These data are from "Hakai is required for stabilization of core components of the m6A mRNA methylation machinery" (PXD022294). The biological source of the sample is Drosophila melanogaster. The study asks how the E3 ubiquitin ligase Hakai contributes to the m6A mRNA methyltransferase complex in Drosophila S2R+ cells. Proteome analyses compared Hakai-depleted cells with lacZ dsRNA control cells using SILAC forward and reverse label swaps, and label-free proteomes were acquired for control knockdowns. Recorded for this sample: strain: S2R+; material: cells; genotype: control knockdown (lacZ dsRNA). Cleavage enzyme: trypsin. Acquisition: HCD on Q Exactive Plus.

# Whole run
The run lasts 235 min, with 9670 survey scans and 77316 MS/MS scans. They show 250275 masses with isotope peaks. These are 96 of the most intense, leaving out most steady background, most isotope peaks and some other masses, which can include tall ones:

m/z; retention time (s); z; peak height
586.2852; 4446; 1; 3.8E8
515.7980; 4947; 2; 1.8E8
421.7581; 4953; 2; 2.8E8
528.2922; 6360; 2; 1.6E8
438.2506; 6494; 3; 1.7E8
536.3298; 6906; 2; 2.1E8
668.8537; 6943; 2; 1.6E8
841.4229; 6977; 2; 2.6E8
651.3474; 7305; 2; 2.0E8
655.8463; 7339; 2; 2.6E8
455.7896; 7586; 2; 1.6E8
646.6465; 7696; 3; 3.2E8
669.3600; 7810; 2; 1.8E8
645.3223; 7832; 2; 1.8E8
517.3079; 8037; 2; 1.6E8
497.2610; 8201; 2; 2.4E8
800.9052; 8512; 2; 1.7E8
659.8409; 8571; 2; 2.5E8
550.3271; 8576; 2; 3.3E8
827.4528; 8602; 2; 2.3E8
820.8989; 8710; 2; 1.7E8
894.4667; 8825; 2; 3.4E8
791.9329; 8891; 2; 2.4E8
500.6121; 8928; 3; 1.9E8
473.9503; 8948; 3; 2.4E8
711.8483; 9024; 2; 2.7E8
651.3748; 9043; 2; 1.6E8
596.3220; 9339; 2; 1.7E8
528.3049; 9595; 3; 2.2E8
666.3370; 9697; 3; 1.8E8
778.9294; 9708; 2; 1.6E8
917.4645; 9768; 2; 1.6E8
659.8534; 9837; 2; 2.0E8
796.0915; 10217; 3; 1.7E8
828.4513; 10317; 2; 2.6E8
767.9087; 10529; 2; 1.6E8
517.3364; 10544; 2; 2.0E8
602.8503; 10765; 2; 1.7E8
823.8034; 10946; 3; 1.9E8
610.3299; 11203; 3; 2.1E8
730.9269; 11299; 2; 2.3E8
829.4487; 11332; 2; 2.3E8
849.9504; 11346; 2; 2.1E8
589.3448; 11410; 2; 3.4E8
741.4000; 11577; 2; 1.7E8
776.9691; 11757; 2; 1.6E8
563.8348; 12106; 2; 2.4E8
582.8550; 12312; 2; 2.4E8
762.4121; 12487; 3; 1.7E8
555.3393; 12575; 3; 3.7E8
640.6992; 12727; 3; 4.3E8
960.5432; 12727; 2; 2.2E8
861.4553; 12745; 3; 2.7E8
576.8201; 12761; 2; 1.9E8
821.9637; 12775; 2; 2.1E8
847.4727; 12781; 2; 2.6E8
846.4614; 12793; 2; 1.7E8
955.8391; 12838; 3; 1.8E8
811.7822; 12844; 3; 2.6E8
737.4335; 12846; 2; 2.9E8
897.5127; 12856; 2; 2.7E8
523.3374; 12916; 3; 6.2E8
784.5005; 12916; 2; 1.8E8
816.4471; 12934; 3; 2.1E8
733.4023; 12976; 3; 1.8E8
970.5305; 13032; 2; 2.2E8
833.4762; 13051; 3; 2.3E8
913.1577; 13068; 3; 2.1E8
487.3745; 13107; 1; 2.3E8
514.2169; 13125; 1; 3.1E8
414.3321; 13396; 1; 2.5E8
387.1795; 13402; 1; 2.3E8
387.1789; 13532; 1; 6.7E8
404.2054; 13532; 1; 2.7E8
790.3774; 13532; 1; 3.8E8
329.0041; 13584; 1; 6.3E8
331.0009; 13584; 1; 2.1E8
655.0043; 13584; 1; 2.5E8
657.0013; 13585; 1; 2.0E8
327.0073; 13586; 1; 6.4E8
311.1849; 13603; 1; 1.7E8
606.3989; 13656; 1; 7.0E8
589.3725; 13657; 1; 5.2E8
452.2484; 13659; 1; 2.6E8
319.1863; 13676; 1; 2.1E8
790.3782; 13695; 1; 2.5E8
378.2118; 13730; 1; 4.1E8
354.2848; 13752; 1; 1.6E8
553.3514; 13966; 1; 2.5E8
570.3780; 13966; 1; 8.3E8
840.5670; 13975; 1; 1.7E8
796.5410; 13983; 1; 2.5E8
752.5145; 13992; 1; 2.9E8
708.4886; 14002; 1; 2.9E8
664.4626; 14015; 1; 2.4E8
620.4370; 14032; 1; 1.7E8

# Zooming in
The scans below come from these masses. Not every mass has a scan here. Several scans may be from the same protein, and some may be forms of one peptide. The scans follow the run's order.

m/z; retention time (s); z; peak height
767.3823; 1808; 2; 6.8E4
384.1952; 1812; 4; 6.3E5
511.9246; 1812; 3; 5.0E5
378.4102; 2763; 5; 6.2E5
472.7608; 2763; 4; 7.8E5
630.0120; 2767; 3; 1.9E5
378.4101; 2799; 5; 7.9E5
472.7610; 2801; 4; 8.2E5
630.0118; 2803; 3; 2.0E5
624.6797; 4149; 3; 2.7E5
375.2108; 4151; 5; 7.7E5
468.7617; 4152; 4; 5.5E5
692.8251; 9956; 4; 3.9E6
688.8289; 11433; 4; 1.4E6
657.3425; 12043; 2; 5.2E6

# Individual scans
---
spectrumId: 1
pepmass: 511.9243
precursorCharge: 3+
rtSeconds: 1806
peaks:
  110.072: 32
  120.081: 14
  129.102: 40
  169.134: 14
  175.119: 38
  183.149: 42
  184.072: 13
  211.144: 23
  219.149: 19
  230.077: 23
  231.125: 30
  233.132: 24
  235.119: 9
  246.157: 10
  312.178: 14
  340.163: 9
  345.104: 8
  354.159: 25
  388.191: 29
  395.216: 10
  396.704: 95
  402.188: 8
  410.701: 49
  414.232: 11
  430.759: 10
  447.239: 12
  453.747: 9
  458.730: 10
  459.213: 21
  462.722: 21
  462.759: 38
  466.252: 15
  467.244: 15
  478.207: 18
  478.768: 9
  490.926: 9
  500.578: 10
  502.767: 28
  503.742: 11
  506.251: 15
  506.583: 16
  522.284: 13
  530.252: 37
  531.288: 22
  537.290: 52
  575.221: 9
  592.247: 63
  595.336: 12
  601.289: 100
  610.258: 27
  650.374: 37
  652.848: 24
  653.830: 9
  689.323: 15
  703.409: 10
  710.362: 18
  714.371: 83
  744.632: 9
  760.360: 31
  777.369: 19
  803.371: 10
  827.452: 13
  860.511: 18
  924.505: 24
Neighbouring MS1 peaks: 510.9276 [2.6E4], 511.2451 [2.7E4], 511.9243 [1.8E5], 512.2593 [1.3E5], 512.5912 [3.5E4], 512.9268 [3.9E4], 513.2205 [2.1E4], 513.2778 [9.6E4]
Ion assignments: y1 = 175.12, y2 = 312.18, y3 = 459.21, y4 = 530.25, y5 = 601.29, y6 = 714.37, y7 = 827.45, y7^2 = 414.23, y8 = 924.51, y8^2 = 462.76, y9^2 = 531.29, y10^2 = 595.34, y11^2 = 652.85, y12^2 = 710.36, b2 = 230.08, b3 = 345.10, b5 = 610.26, b6^2 = 354.16, b7^2 = 410.70, b8^2 = 467.24, b9^2 = 502.77, y3-64 = 395.22, y4-64 = 466.25, y5-64 = 537.29, y6-64 = 650.37, y8-64 = 860.51, y8-64^2 = 430.76, b5-18 = 592.25, b7-17 = 803.37, b7-17^2 = 402.19, b8-17^2 = 458.73, parent-17^3 = 506.25, PL-28 internal = 183.15, PL internal = 211.14, HP internal = 235.12, imm(H) = 110.07, parent-17^3 isotope = 506.58
Suggested sequence: NDDKHPLIAAM[+15.9949]HR (prob. 99%)
From: E3 SUMO-protein ligase RanBP2 (Nup358, A0A0B4K7J2)

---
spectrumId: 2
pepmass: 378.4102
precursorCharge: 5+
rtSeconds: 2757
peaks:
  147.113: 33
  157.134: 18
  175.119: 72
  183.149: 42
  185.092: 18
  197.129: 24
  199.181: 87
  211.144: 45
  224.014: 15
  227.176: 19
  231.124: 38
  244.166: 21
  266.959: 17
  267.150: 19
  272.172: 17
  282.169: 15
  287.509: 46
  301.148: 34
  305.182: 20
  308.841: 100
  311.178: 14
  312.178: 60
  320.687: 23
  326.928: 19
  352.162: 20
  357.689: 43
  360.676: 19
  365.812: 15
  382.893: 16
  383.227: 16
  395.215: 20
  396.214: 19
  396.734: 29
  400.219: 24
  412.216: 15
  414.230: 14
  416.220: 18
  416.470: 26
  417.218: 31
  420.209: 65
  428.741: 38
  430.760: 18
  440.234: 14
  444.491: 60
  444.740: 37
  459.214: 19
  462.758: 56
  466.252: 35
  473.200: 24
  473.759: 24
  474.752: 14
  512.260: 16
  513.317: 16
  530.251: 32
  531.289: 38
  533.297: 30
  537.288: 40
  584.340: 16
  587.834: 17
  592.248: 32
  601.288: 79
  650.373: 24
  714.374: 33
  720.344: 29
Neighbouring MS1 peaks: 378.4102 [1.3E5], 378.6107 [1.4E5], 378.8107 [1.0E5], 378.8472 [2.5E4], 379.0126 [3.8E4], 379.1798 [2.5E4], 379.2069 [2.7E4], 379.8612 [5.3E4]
Relative to scan 1, this peptide measures about 354.26 Da heavier. Recurring here: that scan's y1, y2, y3, y4, y5, y6 and y8^2. Shifted by that mass, divided by the ion's charge: that scan's b2 to 584.34 (b5 here), b6^2 to 531.29 (b9^2 here), b7^2 to 587.83 (b10^2 here).
Ion assignments: y1 = 175.12, y2 = 312.18, y3 = 459.21, y4 = 530.25, y5 = 601.29, y5^2 = 301.15, y6 = 714.37, y6^2 = 357.69, y8^2 = 462.76, y8^3 = 308.84, b2 = 227.18, b5 = 584.34, b7^2 = 414.23, b9^2 = 531.29, b10^2 = 587.83, y3-64 = 395.22, y4-64 = 466.25, y5-64 = 537.29, y6-64 = 650.37, y8-64^2 = 430.76, b8-18^2 = 473.76, a2 = 199.18, KNDD internal = 473.20
Suggested sequence: LIKNDDKHPLIAAM[+15.9949]HR (prob. 99%)
From: E3 SUMO-protein ligase RanBP2 (Nup358, A0A0B4K7J2)

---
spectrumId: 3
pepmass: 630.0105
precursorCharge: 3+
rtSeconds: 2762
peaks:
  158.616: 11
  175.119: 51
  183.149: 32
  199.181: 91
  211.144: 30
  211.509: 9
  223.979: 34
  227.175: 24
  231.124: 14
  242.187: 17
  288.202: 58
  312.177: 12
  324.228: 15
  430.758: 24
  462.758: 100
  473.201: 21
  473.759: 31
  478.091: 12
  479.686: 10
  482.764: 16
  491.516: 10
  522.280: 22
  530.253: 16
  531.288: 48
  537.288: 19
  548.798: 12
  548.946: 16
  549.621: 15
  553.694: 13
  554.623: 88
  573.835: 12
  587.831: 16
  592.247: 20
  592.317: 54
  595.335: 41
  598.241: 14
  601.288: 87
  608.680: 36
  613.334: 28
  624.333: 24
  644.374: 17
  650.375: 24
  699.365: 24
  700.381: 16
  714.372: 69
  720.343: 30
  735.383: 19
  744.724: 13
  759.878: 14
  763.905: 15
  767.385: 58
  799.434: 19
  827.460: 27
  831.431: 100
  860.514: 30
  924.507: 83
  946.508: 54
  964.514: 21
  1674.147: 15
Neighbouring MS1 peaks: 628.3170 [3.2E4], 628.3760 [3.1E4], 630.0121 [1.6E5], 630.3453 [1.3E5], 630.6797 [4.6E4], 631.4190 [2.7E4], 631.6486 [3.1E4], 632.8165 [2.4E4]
Same neutral mass as scan 2, in a different charge state and at about the same time. The peaks in common include that scan's b9^2, b10^2, y1, y2, y4, y5, y6 and y8^2.
Ion assignments: y1 = 175.12, y2 = 312.18, y4 = 530.25, y5 = 601.29, y6 = 714.37, y8 = 924.51, y8^2 = 462.76, y10^2 = 595.34, y13^2 = 767.39, y14^2 = 831.43, y14^3 = 554.62, y15^3 = 592.32, b2 = 227.18, b6 = 699.37, b7 = 827.46, b8 = 964.51, b8^2 = 482.76, b9^2 = 531.29, b10^2 = 587.83, b11^2 = 644.37, y5-64 = 537.29, y6-64 = 650.38, y8-64 = 860.51, y8-64^2 = 430.76, y13-64^2 = 735.38, y14-64^2 = 799.43, b8-18 = 946.51, b8-18^2 = 473.76, b9-18^2 = 522.28, a2 = 199.18, parent-64^3 = 608.68, parent-17^3 = 624.33, PL-28 internal = 183.15, PL internal = 211.14, IK internal = 242.19, PLI internal = 324.23, KNDD internal = 473.20, PLIAAM[+15.9949] internal = 613.33
Suggested sequence: LIKNDDKHPLIAAM[+15.9949]HR (prob. 99%)
From: E3 SUMO-protein ligase RanBP2 (Nup358, A0A0B4K7J2)

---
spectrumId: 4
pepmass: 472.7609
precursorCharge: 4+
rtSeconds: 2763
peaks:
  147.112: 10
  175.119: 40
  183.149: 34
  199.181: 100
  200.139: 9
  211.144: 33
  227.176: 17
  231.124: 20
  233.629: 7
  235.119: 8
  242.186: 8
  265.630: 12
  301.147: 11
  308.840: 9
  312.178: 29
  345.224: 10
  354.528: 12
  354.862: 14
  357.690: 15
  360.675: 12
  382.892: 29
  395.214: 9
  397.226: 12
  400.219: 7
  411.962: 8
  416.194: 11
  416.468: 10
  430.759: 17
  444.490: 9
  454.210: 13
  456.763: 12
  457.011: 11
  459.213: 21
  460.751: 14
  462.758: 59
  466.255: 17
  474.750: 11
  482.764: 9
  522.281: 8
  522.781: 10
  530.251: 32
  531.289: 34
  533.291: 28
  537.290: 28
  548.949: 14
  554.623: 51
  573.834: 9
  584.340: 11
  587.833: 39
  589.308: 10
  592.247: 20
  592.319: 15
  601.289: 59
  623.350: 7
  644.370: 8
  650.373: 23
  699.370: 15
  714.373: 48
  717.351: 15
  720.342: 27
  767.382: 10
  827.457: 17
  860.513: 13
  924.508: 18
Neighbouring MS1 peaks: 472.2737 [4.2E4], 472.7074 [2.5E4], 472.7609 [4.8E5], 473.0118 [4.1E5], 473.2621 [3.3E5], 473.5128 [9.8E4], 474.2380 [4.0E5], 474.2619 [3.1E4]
Same neutral mass as scan 2, at another charge and at about the same time. Recurring here: scan 2's y3, y4, y5, y5^2, y6, y6^2, y8^2 and y8^3.
Ion assignments: y1 = 175.12, y2 = 312.18, y3 = 459.21, y4 = 530.25, y4^2 = 265.63, y5 = 601.29, y5^2 = 301.15, y6 = 714.37, y6^2 = 357.69, y8 = 924.51, y8^2 = 462.76, y8^3 = 308.84, y10^3 = 397.23, y13^2 = 767.38, y14^3 = 554.62, y15^3 = 592.32, y15^4 = 444.49, b2 = 227.18, b5 = 584.34, b6 = 699.37, b7 = 827.46, b8^2 = 482.76, b9^2 = 531.29, b9^3 = 354.53, b10^2 = 587.83, b11^2 = 644.37, y3-64 = 395.21, y4-64 = 466.26, y4-64^2 = 233.63, y5-64 = 537.29, y6-64 = 650.37, y8-64 = 860.51, y8-64^2 = 430.76, b9-18^2 = 522.28, b9-17^2 = 522.78, a2 = 199.18, parent-64^4 = 456.76, PL-28 internal = 183.15, PL internal = 211.14, HP internal = 235.12, IK internal = 242.19, b9^3 isotope = 354.86, parent-64^4 isotope = 457.01
Suggested sequence: LIKNDDKHPLIAAM[+15.9949]HR (prob. 99%)
From: E3 SUMO-protein ligase RanBP2 (Nup358, A0A0B4K7J2)

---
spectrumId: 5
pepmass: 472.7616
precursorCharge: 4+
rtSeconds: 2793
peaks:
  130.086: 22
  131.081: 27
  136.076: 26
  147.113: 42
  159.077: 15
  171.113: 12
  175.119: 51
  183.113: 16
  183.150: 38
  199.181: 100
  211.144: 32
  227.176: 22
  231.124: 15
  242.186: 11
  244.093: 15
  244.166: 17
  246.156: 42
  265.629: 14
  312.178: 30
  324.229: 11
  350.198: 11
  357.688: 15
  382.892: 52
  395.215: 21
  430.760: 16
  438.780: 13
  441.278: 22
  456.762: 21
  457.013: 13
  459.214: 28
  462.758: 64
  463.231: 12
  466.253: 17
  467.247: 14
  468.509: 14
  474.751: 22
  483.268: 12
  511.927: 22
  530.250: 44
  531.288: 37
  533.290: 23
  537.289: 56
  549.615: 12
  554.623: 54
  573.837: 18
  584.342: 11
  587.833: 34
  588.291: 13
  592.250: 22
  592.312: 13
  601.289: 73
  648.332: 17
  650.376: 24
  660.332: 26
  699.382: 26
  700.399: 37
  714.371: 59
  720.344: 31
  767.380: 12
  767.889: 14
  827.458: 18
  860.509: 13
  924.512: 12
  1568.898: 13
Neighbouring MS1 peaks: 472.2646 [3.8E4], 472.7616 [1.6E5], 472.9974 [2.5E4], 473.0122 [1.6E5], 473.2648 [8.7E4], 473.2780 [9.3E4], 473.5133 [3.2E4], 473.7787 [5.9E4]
Same neutral mass as scan 2, at another charge. Shared peaks include that scan's y1, y2, y3, y4, y5, y6, y6^2 and y8^2.
Ion assignments: y1 = 175.12, y2 = 312.18, y3 = 459.21, y4 = 530.25, y4^2 = 265.63, y5 = 601.29, y6 = 714.37, y6^2 = 357.69, y8 = 924.51, y8^2 = 462.76, y13^2 = 767.38, y13^3 = 511.93, y14^3 = 554.62, y15^3 = 592.31, b2 = 227.18, b5 = 584.34, b7 = 827.46, b9^2 = 531.29, b10^2 = 587.83, y3-64 = 395.22, y4-64 = 466.25, y5-64 = 537.29, y6-64 = 650.38, y8-64 = 860.51, y8-64^2 = 430.76, a2 = 199.18, parent-64^4 = 456.76, parent-17^4 = 468.51, PL-28 internal = 183.15, PL internal = 211.14, IK internal = 242.19, PLI internal = 324.23, parent-64^4 isotope = 457.01
Suggested sequence: LIKNDDKHPLIAAM[+15.9949]HR (prob. 99%)
From: E3 SUMO-protein ligase RanBP2 (Nup358, A0A0B4K7J2)

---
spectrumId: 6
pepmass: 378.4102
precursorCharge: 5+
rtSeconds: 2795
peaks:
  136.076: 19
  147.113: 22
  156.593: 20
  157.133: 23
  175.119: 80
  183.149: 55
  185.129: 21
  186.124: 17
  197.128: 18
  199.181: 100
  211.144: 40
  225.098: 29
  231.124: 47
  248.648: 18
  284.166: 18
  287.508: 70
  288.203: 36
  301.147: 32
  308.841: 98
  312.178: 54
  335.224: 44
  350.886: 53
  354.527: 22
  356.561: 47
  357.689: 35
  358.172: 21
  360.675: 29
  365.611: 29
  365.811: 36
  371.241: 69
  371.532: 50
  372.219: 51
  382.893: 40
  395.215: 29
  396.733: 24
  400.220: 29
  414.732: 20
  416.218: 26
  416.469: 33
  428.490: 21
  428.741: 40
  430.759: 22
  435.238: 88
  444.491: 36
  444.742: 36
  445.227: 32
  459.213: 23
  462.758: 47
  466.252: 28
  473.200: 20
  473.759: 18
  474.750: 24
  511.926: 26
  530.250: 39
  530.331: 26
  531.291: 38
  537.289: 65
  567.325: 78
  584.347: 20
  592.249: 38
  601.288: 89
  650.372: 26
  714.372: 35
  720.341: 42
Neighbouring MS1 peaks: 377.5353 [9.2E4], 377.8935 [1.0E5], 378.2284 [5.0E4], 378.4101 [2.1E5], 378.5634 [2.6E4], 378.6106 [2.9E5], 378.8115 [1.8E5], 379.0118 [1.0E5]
Same precursor as scan 2. Shared peaks include scan 2's y3, y4, y5, y5^2, y6, y6^2, y8^2 and y8^3.
Ion assignments: y1 = 175.12, y2 = 312.18, y2^2 = 156.59, y3 = 459.21, y4 = 530.25, y5 = 601.29, y5^2 = 301.15, y6 = 714.37, y6^2 = 357.69, y8^2 = 462.76, y8^3 = 308.84, y13^3 = 511.93, b9^2 = 531.29, b9^3 = 354.53, y3-64 = 395.22, y4-64 = 466.25, y5-64 = 537.29, y6-64 = 650.37, y8-64^2 = 430.76, b8-18^2 = 473.76, a2 = 199.18, parent-64^5 = 365.61, KND internal = 358.17, KNDD internal = 473.20, parent-64^5 isotope = 365.81
Suggested sequence: LIKNDDKHPLIAAM[+15.9949]HR (prob. 99%)
From: E3 SUMO-protein ligase RanBP2 (Nup358, A0A0B4K7J2)

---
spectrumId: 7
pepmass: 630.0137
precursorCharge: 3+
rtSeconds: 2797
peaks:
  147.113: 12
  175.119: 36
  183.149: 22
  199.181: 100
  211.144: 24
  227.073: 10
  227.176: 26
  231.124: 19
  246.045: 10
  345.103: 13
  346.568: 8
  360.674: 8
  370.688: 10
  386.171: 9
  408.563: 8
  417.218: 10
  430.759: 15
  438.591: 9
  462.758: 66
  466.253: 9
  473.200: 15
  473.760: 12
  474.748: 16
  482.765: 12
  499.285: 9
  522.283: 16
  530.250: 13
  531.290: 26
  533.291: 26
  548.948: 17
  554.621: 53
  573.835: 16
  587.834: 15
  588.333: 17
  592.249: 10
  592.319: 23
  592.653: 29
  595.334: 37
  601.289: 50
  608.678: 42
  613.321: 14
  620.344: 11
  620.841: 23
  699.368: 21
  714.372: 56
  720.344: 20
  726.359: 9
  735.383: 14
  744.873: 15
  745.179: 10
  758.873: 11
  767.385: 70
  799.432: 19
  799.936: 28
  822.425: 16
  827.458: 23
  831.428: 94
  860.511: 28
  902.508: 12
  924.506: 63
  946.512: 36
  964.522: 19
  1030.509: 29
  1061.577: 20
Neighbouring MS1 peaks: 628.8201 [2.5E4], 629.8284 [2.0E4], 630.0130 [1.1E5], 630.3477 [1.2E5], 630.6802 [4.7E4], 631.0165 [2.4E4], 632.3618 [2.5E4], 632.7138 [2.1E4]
Same neutral mass as scan 5, in a different charge state and at about the same time. Shared peaks include scan 5's y4, y5, y6, y8, y8^2, y13^2, y14^3 and y15^3.
Ion assignments: y1 = 175.12, y4 = 530.25, y5 = 601.29, y6 = 714.37, y8 = 924.51, y8^2 = 462.76, y10^2 = 595.33, y13^2 = 767.39, y14^2 = 831.43, y14^3 = 554.62, y15^3 = 592.32, b2 = 227.18, b6 = 699.37, b7 = 827.46, b8 = 964.52, b8^2 = 482.77, b9 = 1061.58, b9^2 = 531.29, b10^2 = 587.83, y4-64 = 466.25, y8-64 = 860.51, y8-64^2 = 430.76, y13-64^2 = 735.38, y13-17^2 = 758.87, y14-64^2 = 799.43, y14-18^2 = 822.43, b8-18 = 946.51, b8-18^2 = 473.76, b9-18^2 = 522.28, a2 = 199.18, parent-64^3 = 608.68, PL-28 internal = 183.15, PL internal = 211.14, NDD internal = 345.10, KNDD internal = 473.20, b10^2 isotope = 588.33, y15^3 isotope = 592.65, y14-64^2 isotope = 799.94
Suggested sequence: LIKNDDKHPLIAAM[+15.9949]HR (prob. 99%)
From: E3 SUMO-protein ligase RanBP2 (Nup358, A0A0B4K7J2)

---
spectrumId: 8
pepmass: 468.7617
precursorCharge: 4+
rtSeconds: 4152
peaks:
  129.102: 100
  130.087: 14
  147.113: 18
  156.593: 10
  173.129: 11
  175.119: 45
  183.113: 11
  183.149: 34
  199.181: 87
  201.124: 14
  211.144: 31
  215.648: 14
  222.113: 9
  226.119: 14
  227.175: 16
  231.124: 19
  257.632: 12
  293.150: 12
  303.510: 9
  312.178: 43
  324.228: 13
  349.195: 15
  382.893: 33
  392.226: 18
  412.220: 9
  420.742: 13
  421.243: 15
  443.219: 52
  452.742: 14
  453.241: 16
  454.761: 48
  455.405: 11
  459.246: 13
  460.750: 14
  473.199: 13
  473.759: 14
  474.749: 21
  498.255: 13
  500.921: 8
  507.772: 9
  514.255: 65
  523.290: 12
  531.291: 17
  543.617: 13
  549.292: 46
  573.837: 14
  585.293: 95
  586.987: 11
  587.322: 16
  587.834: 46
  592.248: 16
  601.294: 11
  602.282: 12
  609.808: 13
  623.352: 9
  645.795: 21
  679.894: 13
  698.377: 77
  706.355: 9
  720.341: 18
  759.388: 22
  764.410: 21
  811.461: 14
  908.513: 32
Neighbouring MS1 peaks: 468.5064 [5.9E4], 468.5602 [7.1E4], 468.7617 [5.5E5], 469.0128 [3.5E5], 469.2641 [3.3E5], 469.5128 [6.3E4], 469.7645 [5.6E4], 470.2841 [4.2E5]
Against scan 3, this peptide measures about 15.99 Da lighter. The peaks in common include scan 3's b2, b9^2, b10^2, y1 and y2. Moved by the same mass, divided by the ion's charge: scan 3's y4 to 514.26, y5 to 585.29, y6 to 698.38, y8 to 908.51, y8^2 to 454.76.
Ion assignments: y1 = 175.12, y2 = 312.18, y2^2 = 156.59, y3 = 443.22, y3^2 = 222.11, y4 = 514.26, y4^2 = 257.63, y5 = 585.29, y5^2 = 293.15, y6 = 698.38, y7 = 811.46, y8 = 908.51, y8^2 = 454.76, y8^3 = 303.51, y9^2 = 523.29, y9^3 = 349.20, y13^2 = 759.39, y14^3 = 549.29, y14^4 = 412.22, y15^3 = 586.99, b2 = 227.18, b9^2 = 531.29, b10^2 = 587.83, b10^3 = 392.23, b12^2 = 679.89, b8-18^2 = 473.76, a2 = 199.18, PL-28 internal = 183.15, PL internal = 211.14, PLI internal = 324.23, KNDD internal = 473.20, y15^3 isotope = 587.32
Suggested sequence: LIKNDDKHPLIAAMHR (prob. 99%)
From: E3 SUMO-protein ligase RanBP2 (Nup358, A0A0B4K7J2)

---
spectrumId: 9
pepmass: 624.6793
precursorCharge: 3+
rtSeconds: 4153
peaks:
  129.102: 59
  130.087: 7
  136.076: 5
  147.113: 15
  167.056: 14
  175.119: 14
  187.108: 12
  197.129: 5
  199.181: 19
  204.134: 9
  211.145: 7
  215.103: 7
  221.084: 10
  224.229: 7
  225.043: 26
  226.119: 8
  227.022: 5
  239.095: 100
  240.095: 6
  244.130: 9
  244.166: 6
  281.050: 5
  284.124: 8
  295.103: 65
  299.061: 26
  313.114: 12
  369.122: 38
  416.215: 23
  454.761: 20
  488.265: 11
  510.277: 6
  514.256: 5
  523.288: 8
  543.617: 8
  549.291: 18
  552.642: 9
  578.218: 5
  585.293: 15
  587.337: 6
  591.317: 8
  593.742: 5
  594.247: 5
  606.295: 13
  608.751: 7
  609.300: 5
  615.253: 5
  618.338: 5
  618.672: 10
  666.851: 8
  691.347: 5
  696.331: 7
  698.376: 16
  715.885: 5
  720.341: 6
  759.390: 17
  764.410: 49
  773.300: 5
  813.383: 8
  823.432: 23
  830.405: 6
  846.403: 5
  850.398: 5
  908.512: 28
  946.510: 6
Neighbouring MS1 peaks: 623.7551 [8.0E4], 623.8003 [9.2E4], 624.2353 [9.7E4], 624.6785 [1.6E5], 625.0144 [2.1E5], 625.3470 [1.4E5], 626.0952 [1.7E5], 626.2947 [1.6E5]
Same neutral mass as scan 8, at another charge and at about the same time. The peaks in common include that scan's y4, y5, y6, y8, y8^2, y9^2, y13^2 and y14^3.
Ion assignments: y1 = 175.12, y4 = 514.26, y5 = 585.29, y6 = 698.38, y8 = 908.51, y8^2 = 454.76, y9^2 = 523.29, y10^2 = 587.34, y13^2 = 759.39, y14^2 = 823.43, y14^3 = 549.29, b8-18 = 946.51, a2 = 199.18, parent-18^3 = 618.67
Suggested sequence: LIKNDDKHPLIAAMHR (prob. 99%)
From: E3 SUMO-protein ligase RanBP2 (Nup358, A0A0B4K7J2)

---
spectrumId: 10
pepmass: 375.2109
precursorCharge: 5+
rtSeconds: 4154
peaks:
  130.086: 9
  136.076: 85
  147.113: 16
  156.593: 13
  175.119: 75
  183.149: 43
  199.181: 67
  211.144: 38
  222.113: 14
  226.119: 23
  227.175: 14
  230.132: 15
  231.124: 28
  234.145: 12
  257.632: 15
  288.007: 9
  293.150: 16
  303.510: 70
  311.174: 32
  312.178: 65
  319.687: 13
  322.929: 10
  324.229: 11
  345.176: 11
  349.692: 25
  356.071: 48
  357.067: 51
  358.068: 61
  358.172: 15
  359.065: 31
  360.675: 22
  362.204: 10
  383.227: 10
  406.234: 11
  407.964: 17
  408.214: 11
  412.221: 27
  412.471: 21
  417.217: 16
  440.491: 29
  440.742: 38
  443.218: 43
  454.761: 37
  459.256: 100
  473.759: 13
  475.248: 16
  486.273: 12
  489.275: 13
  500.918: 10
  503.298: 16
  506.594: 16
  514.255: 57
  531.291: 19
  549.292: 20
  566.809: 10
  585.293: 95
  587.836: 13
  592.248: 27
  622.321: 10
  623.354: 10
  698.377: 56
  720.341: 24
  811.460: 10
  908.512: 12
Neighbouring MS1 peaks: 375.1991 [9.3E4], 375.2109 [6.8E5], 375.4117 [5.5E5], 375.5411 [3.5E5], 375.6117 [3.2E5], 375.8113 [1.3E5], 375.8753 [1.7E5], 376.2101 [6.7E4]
Same neutral mass as scan 8, in a different charge state and at about the same time. Shared peaks include that scan's y5, y5^2, y6, y7, y8, y8^2, y8^3 and y14^3.
Ion assignments: y1 = 175.12, y2 = 312.18, y2^2 = 156.59, y3 = 443.22, y3^2 = 222.11, y4 = 514.26, y4^2 = 257.63, y5 = 585.29, y5^2 = 293.15, y6 = 698.38, y6^2 = 349.69, y7 = 811.46, y7^2 = 406.23, y8 = 908.51, y8^2 = 454.76, y8^3 = 303.51, y13^3 = 506.59, y14^3 = 549.29, b2 = 227.18, b9^2 = 531.29, b10^2 = 587.84, b8-18^2 = 473.76, a2 = 199.18, PL-28 internal = 183.15, PL internal = 211.14, PLI internal = 324.23, KND internal = 358.17
Suggested sequence: LIKNDDKHPLIAAMHR (prob. 99%)
From: E3 SUMO-protein ligase RanBP2 (Nup358, A0A0B4K7J2)

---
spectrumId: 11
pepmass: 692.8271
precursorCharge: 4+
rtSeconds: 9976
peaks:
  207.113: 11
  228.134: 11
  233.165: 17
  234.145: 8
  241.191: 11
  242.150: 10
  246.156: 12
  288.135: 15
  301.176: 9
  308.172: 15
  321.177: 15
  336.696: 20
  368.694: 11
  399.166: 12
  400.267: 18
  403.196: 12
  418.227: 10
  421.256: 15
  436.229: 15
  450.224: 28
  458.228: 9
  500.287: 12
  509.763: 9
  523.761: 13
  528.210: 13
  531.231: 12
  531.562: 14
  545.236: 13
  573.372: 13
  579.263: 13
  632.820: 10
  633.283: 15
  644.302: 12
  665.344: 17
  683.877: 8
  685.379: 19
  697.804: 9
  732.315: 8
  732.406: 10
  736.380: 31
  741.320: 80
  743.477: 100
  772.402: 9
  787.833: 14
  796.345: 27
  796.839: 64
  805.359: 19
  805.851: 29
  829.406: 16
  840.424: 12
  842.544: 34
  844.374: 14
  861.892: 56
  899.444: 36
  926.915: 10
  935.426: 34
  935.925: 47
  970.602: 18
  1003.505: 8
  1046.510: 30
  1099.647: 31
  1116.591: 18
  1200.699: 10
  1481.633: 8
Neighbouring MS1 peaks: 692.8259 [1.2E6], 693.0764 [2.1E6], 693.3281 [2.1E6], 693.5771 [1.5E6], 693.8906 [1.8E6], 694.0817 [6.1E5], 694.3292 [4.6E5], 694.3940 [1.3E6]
Ion assignments: y2 = 234.15, y3 = 321.18, y4 = 450.22, y5 = 579.26, y7 = 829.41, y10^2 = 633.28, y11^2 = 697.80, y12 = 1481.63, y12^2 = 741.32, y14^2 = 861.89, y15^2 = 935.43, b3 = 308.17, b4 = 421.26, b6 = 665.34, b7 = 736.38, b7^2 = 368.69, b8 = 899.44, b9 = 1046.51, b9^2 = 523.76, y12-18^2 = 732.32, y13-18^2 = 796.35, y13-17^2 = 796.84, y15-17^2 = 926.92, LQ internal = 242.15, LQSE internal = 458.23, y15^2 isotope = 935.93
Suggested sequence: GLHLPM[+15.9949]AYFLQSEAC[+125.0477]HHLEESSK (prob. 99%)
From: E3 SUMO-protein ligase RanBP2 (Nup358, A0A0B4K7J2)

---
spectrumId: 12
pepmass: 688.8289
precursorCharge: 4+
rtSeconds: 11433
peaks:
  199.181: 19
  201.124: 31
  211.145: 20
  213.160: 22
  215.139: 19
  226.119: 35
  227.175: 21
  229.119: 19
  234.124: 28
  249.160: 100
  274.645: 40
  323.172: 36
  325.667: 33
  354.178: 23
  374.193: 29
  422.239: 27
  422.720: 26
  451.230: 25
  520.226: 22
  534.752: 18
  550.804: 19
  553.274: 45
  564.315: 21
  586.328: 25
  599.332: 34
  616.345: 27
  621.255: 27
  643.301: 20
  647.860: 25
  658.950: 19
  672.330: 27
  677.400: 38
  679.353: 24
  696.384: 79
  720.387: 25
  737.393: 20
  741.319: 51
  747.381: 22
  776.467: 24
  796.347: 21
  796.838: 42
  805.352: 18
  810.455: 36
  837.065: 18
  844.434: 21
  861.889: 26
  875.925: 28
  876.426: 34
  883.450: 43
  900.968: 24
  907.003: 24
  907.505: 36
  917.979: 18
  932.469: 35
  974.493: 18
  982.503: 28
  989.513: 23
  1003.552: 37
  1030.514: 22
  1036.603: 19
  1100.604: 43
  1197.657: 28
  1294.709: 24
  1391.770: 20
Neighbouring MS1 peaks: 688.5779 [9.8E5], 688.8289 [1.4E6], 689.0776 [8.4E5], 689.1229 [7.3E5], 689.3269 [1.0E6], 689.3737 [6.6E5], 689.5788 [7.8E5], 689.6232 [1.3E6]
Against scan 11, this peptide measures about 15.99 Da lighter. Recurring here: scan 11's y12^2 and y14^2. Moved by the same mass: scan 11's b7 to 720.39, b8 to 883.45, b9 to 1030.51.
Ion assignments: y12^2 = 741.32, y13^2 = 805.35, y14^2 = 861.89, b7 = 720.39, b8 = 883.45, b9 = 1030.51, y13-18^2 = 796.35, y13-17^2 = 796.84
Suggested sequence: GLHLPMAYFLQSEAC[+125.0477]HHLEESSK (prob. 60%)
From: E3 SUMO-protein ligase RanBP2 (Nup358, A0A0B4K7J2), if the peptide is right

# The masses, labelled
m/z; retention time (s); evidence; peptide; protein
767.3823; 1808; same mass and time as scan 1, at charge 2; NDDKHPLIAAM[+15.9949]HR; Nup358
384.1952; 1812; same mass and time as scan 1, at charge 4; NDDKHPLIAAM[+15.9949]HR; Nup358
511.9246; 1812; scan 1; NDDKHPLIAAM[+15.9949]HR; Nup358
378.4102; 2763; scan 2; LIKNDDKHPLIAAM[+15.9949]HR; Nup358
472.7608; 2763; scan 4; LIKNDDKHPLIAAM[+15.9949]HR; Nup358
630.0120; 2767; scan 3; LIKNDDKHPLIAAM[+15.9949]HR; Nup358
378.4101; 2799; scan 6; LIKNDDKHPLIAAM[+15.9949]HR; Nup358
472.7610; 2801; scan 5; LIKNDDKHPLIAAM[+15.9949]HR; Nup358
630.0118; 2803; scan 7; LIKNDDKHPLIAAM[+15.9949]HR; Nup358
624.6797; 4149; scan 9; LIKNDDKHPLIAAMHR; Nup358
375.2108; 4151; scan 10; LIKNDDKHPLIAAMHR; Nup358
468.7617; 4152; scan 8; LIKNDDKHPLIAAMHR; Nup358
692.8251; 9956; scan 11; GLHLPM[+15.9949]AYFLQSEAC[+125.0477]HHLEESSK; Nup358
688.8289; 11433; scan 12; GLHLPMAYFLQSEAC[+125.0477]HHLEESSK (uncertain); Nup358, if the peptide is right
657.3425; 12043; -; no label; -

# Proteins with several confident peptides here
- Scans 1, 2, 3, 4, 5, 6, 7, 8, 9, 10 and 11: 3 peptides of E3 SUMO-protein ligase RanBP2 (Nup358, A0A0B4K7J2). These scans cover residues 734-756 and 779-794 of its 2718 residues. Scan 12 may belong here too.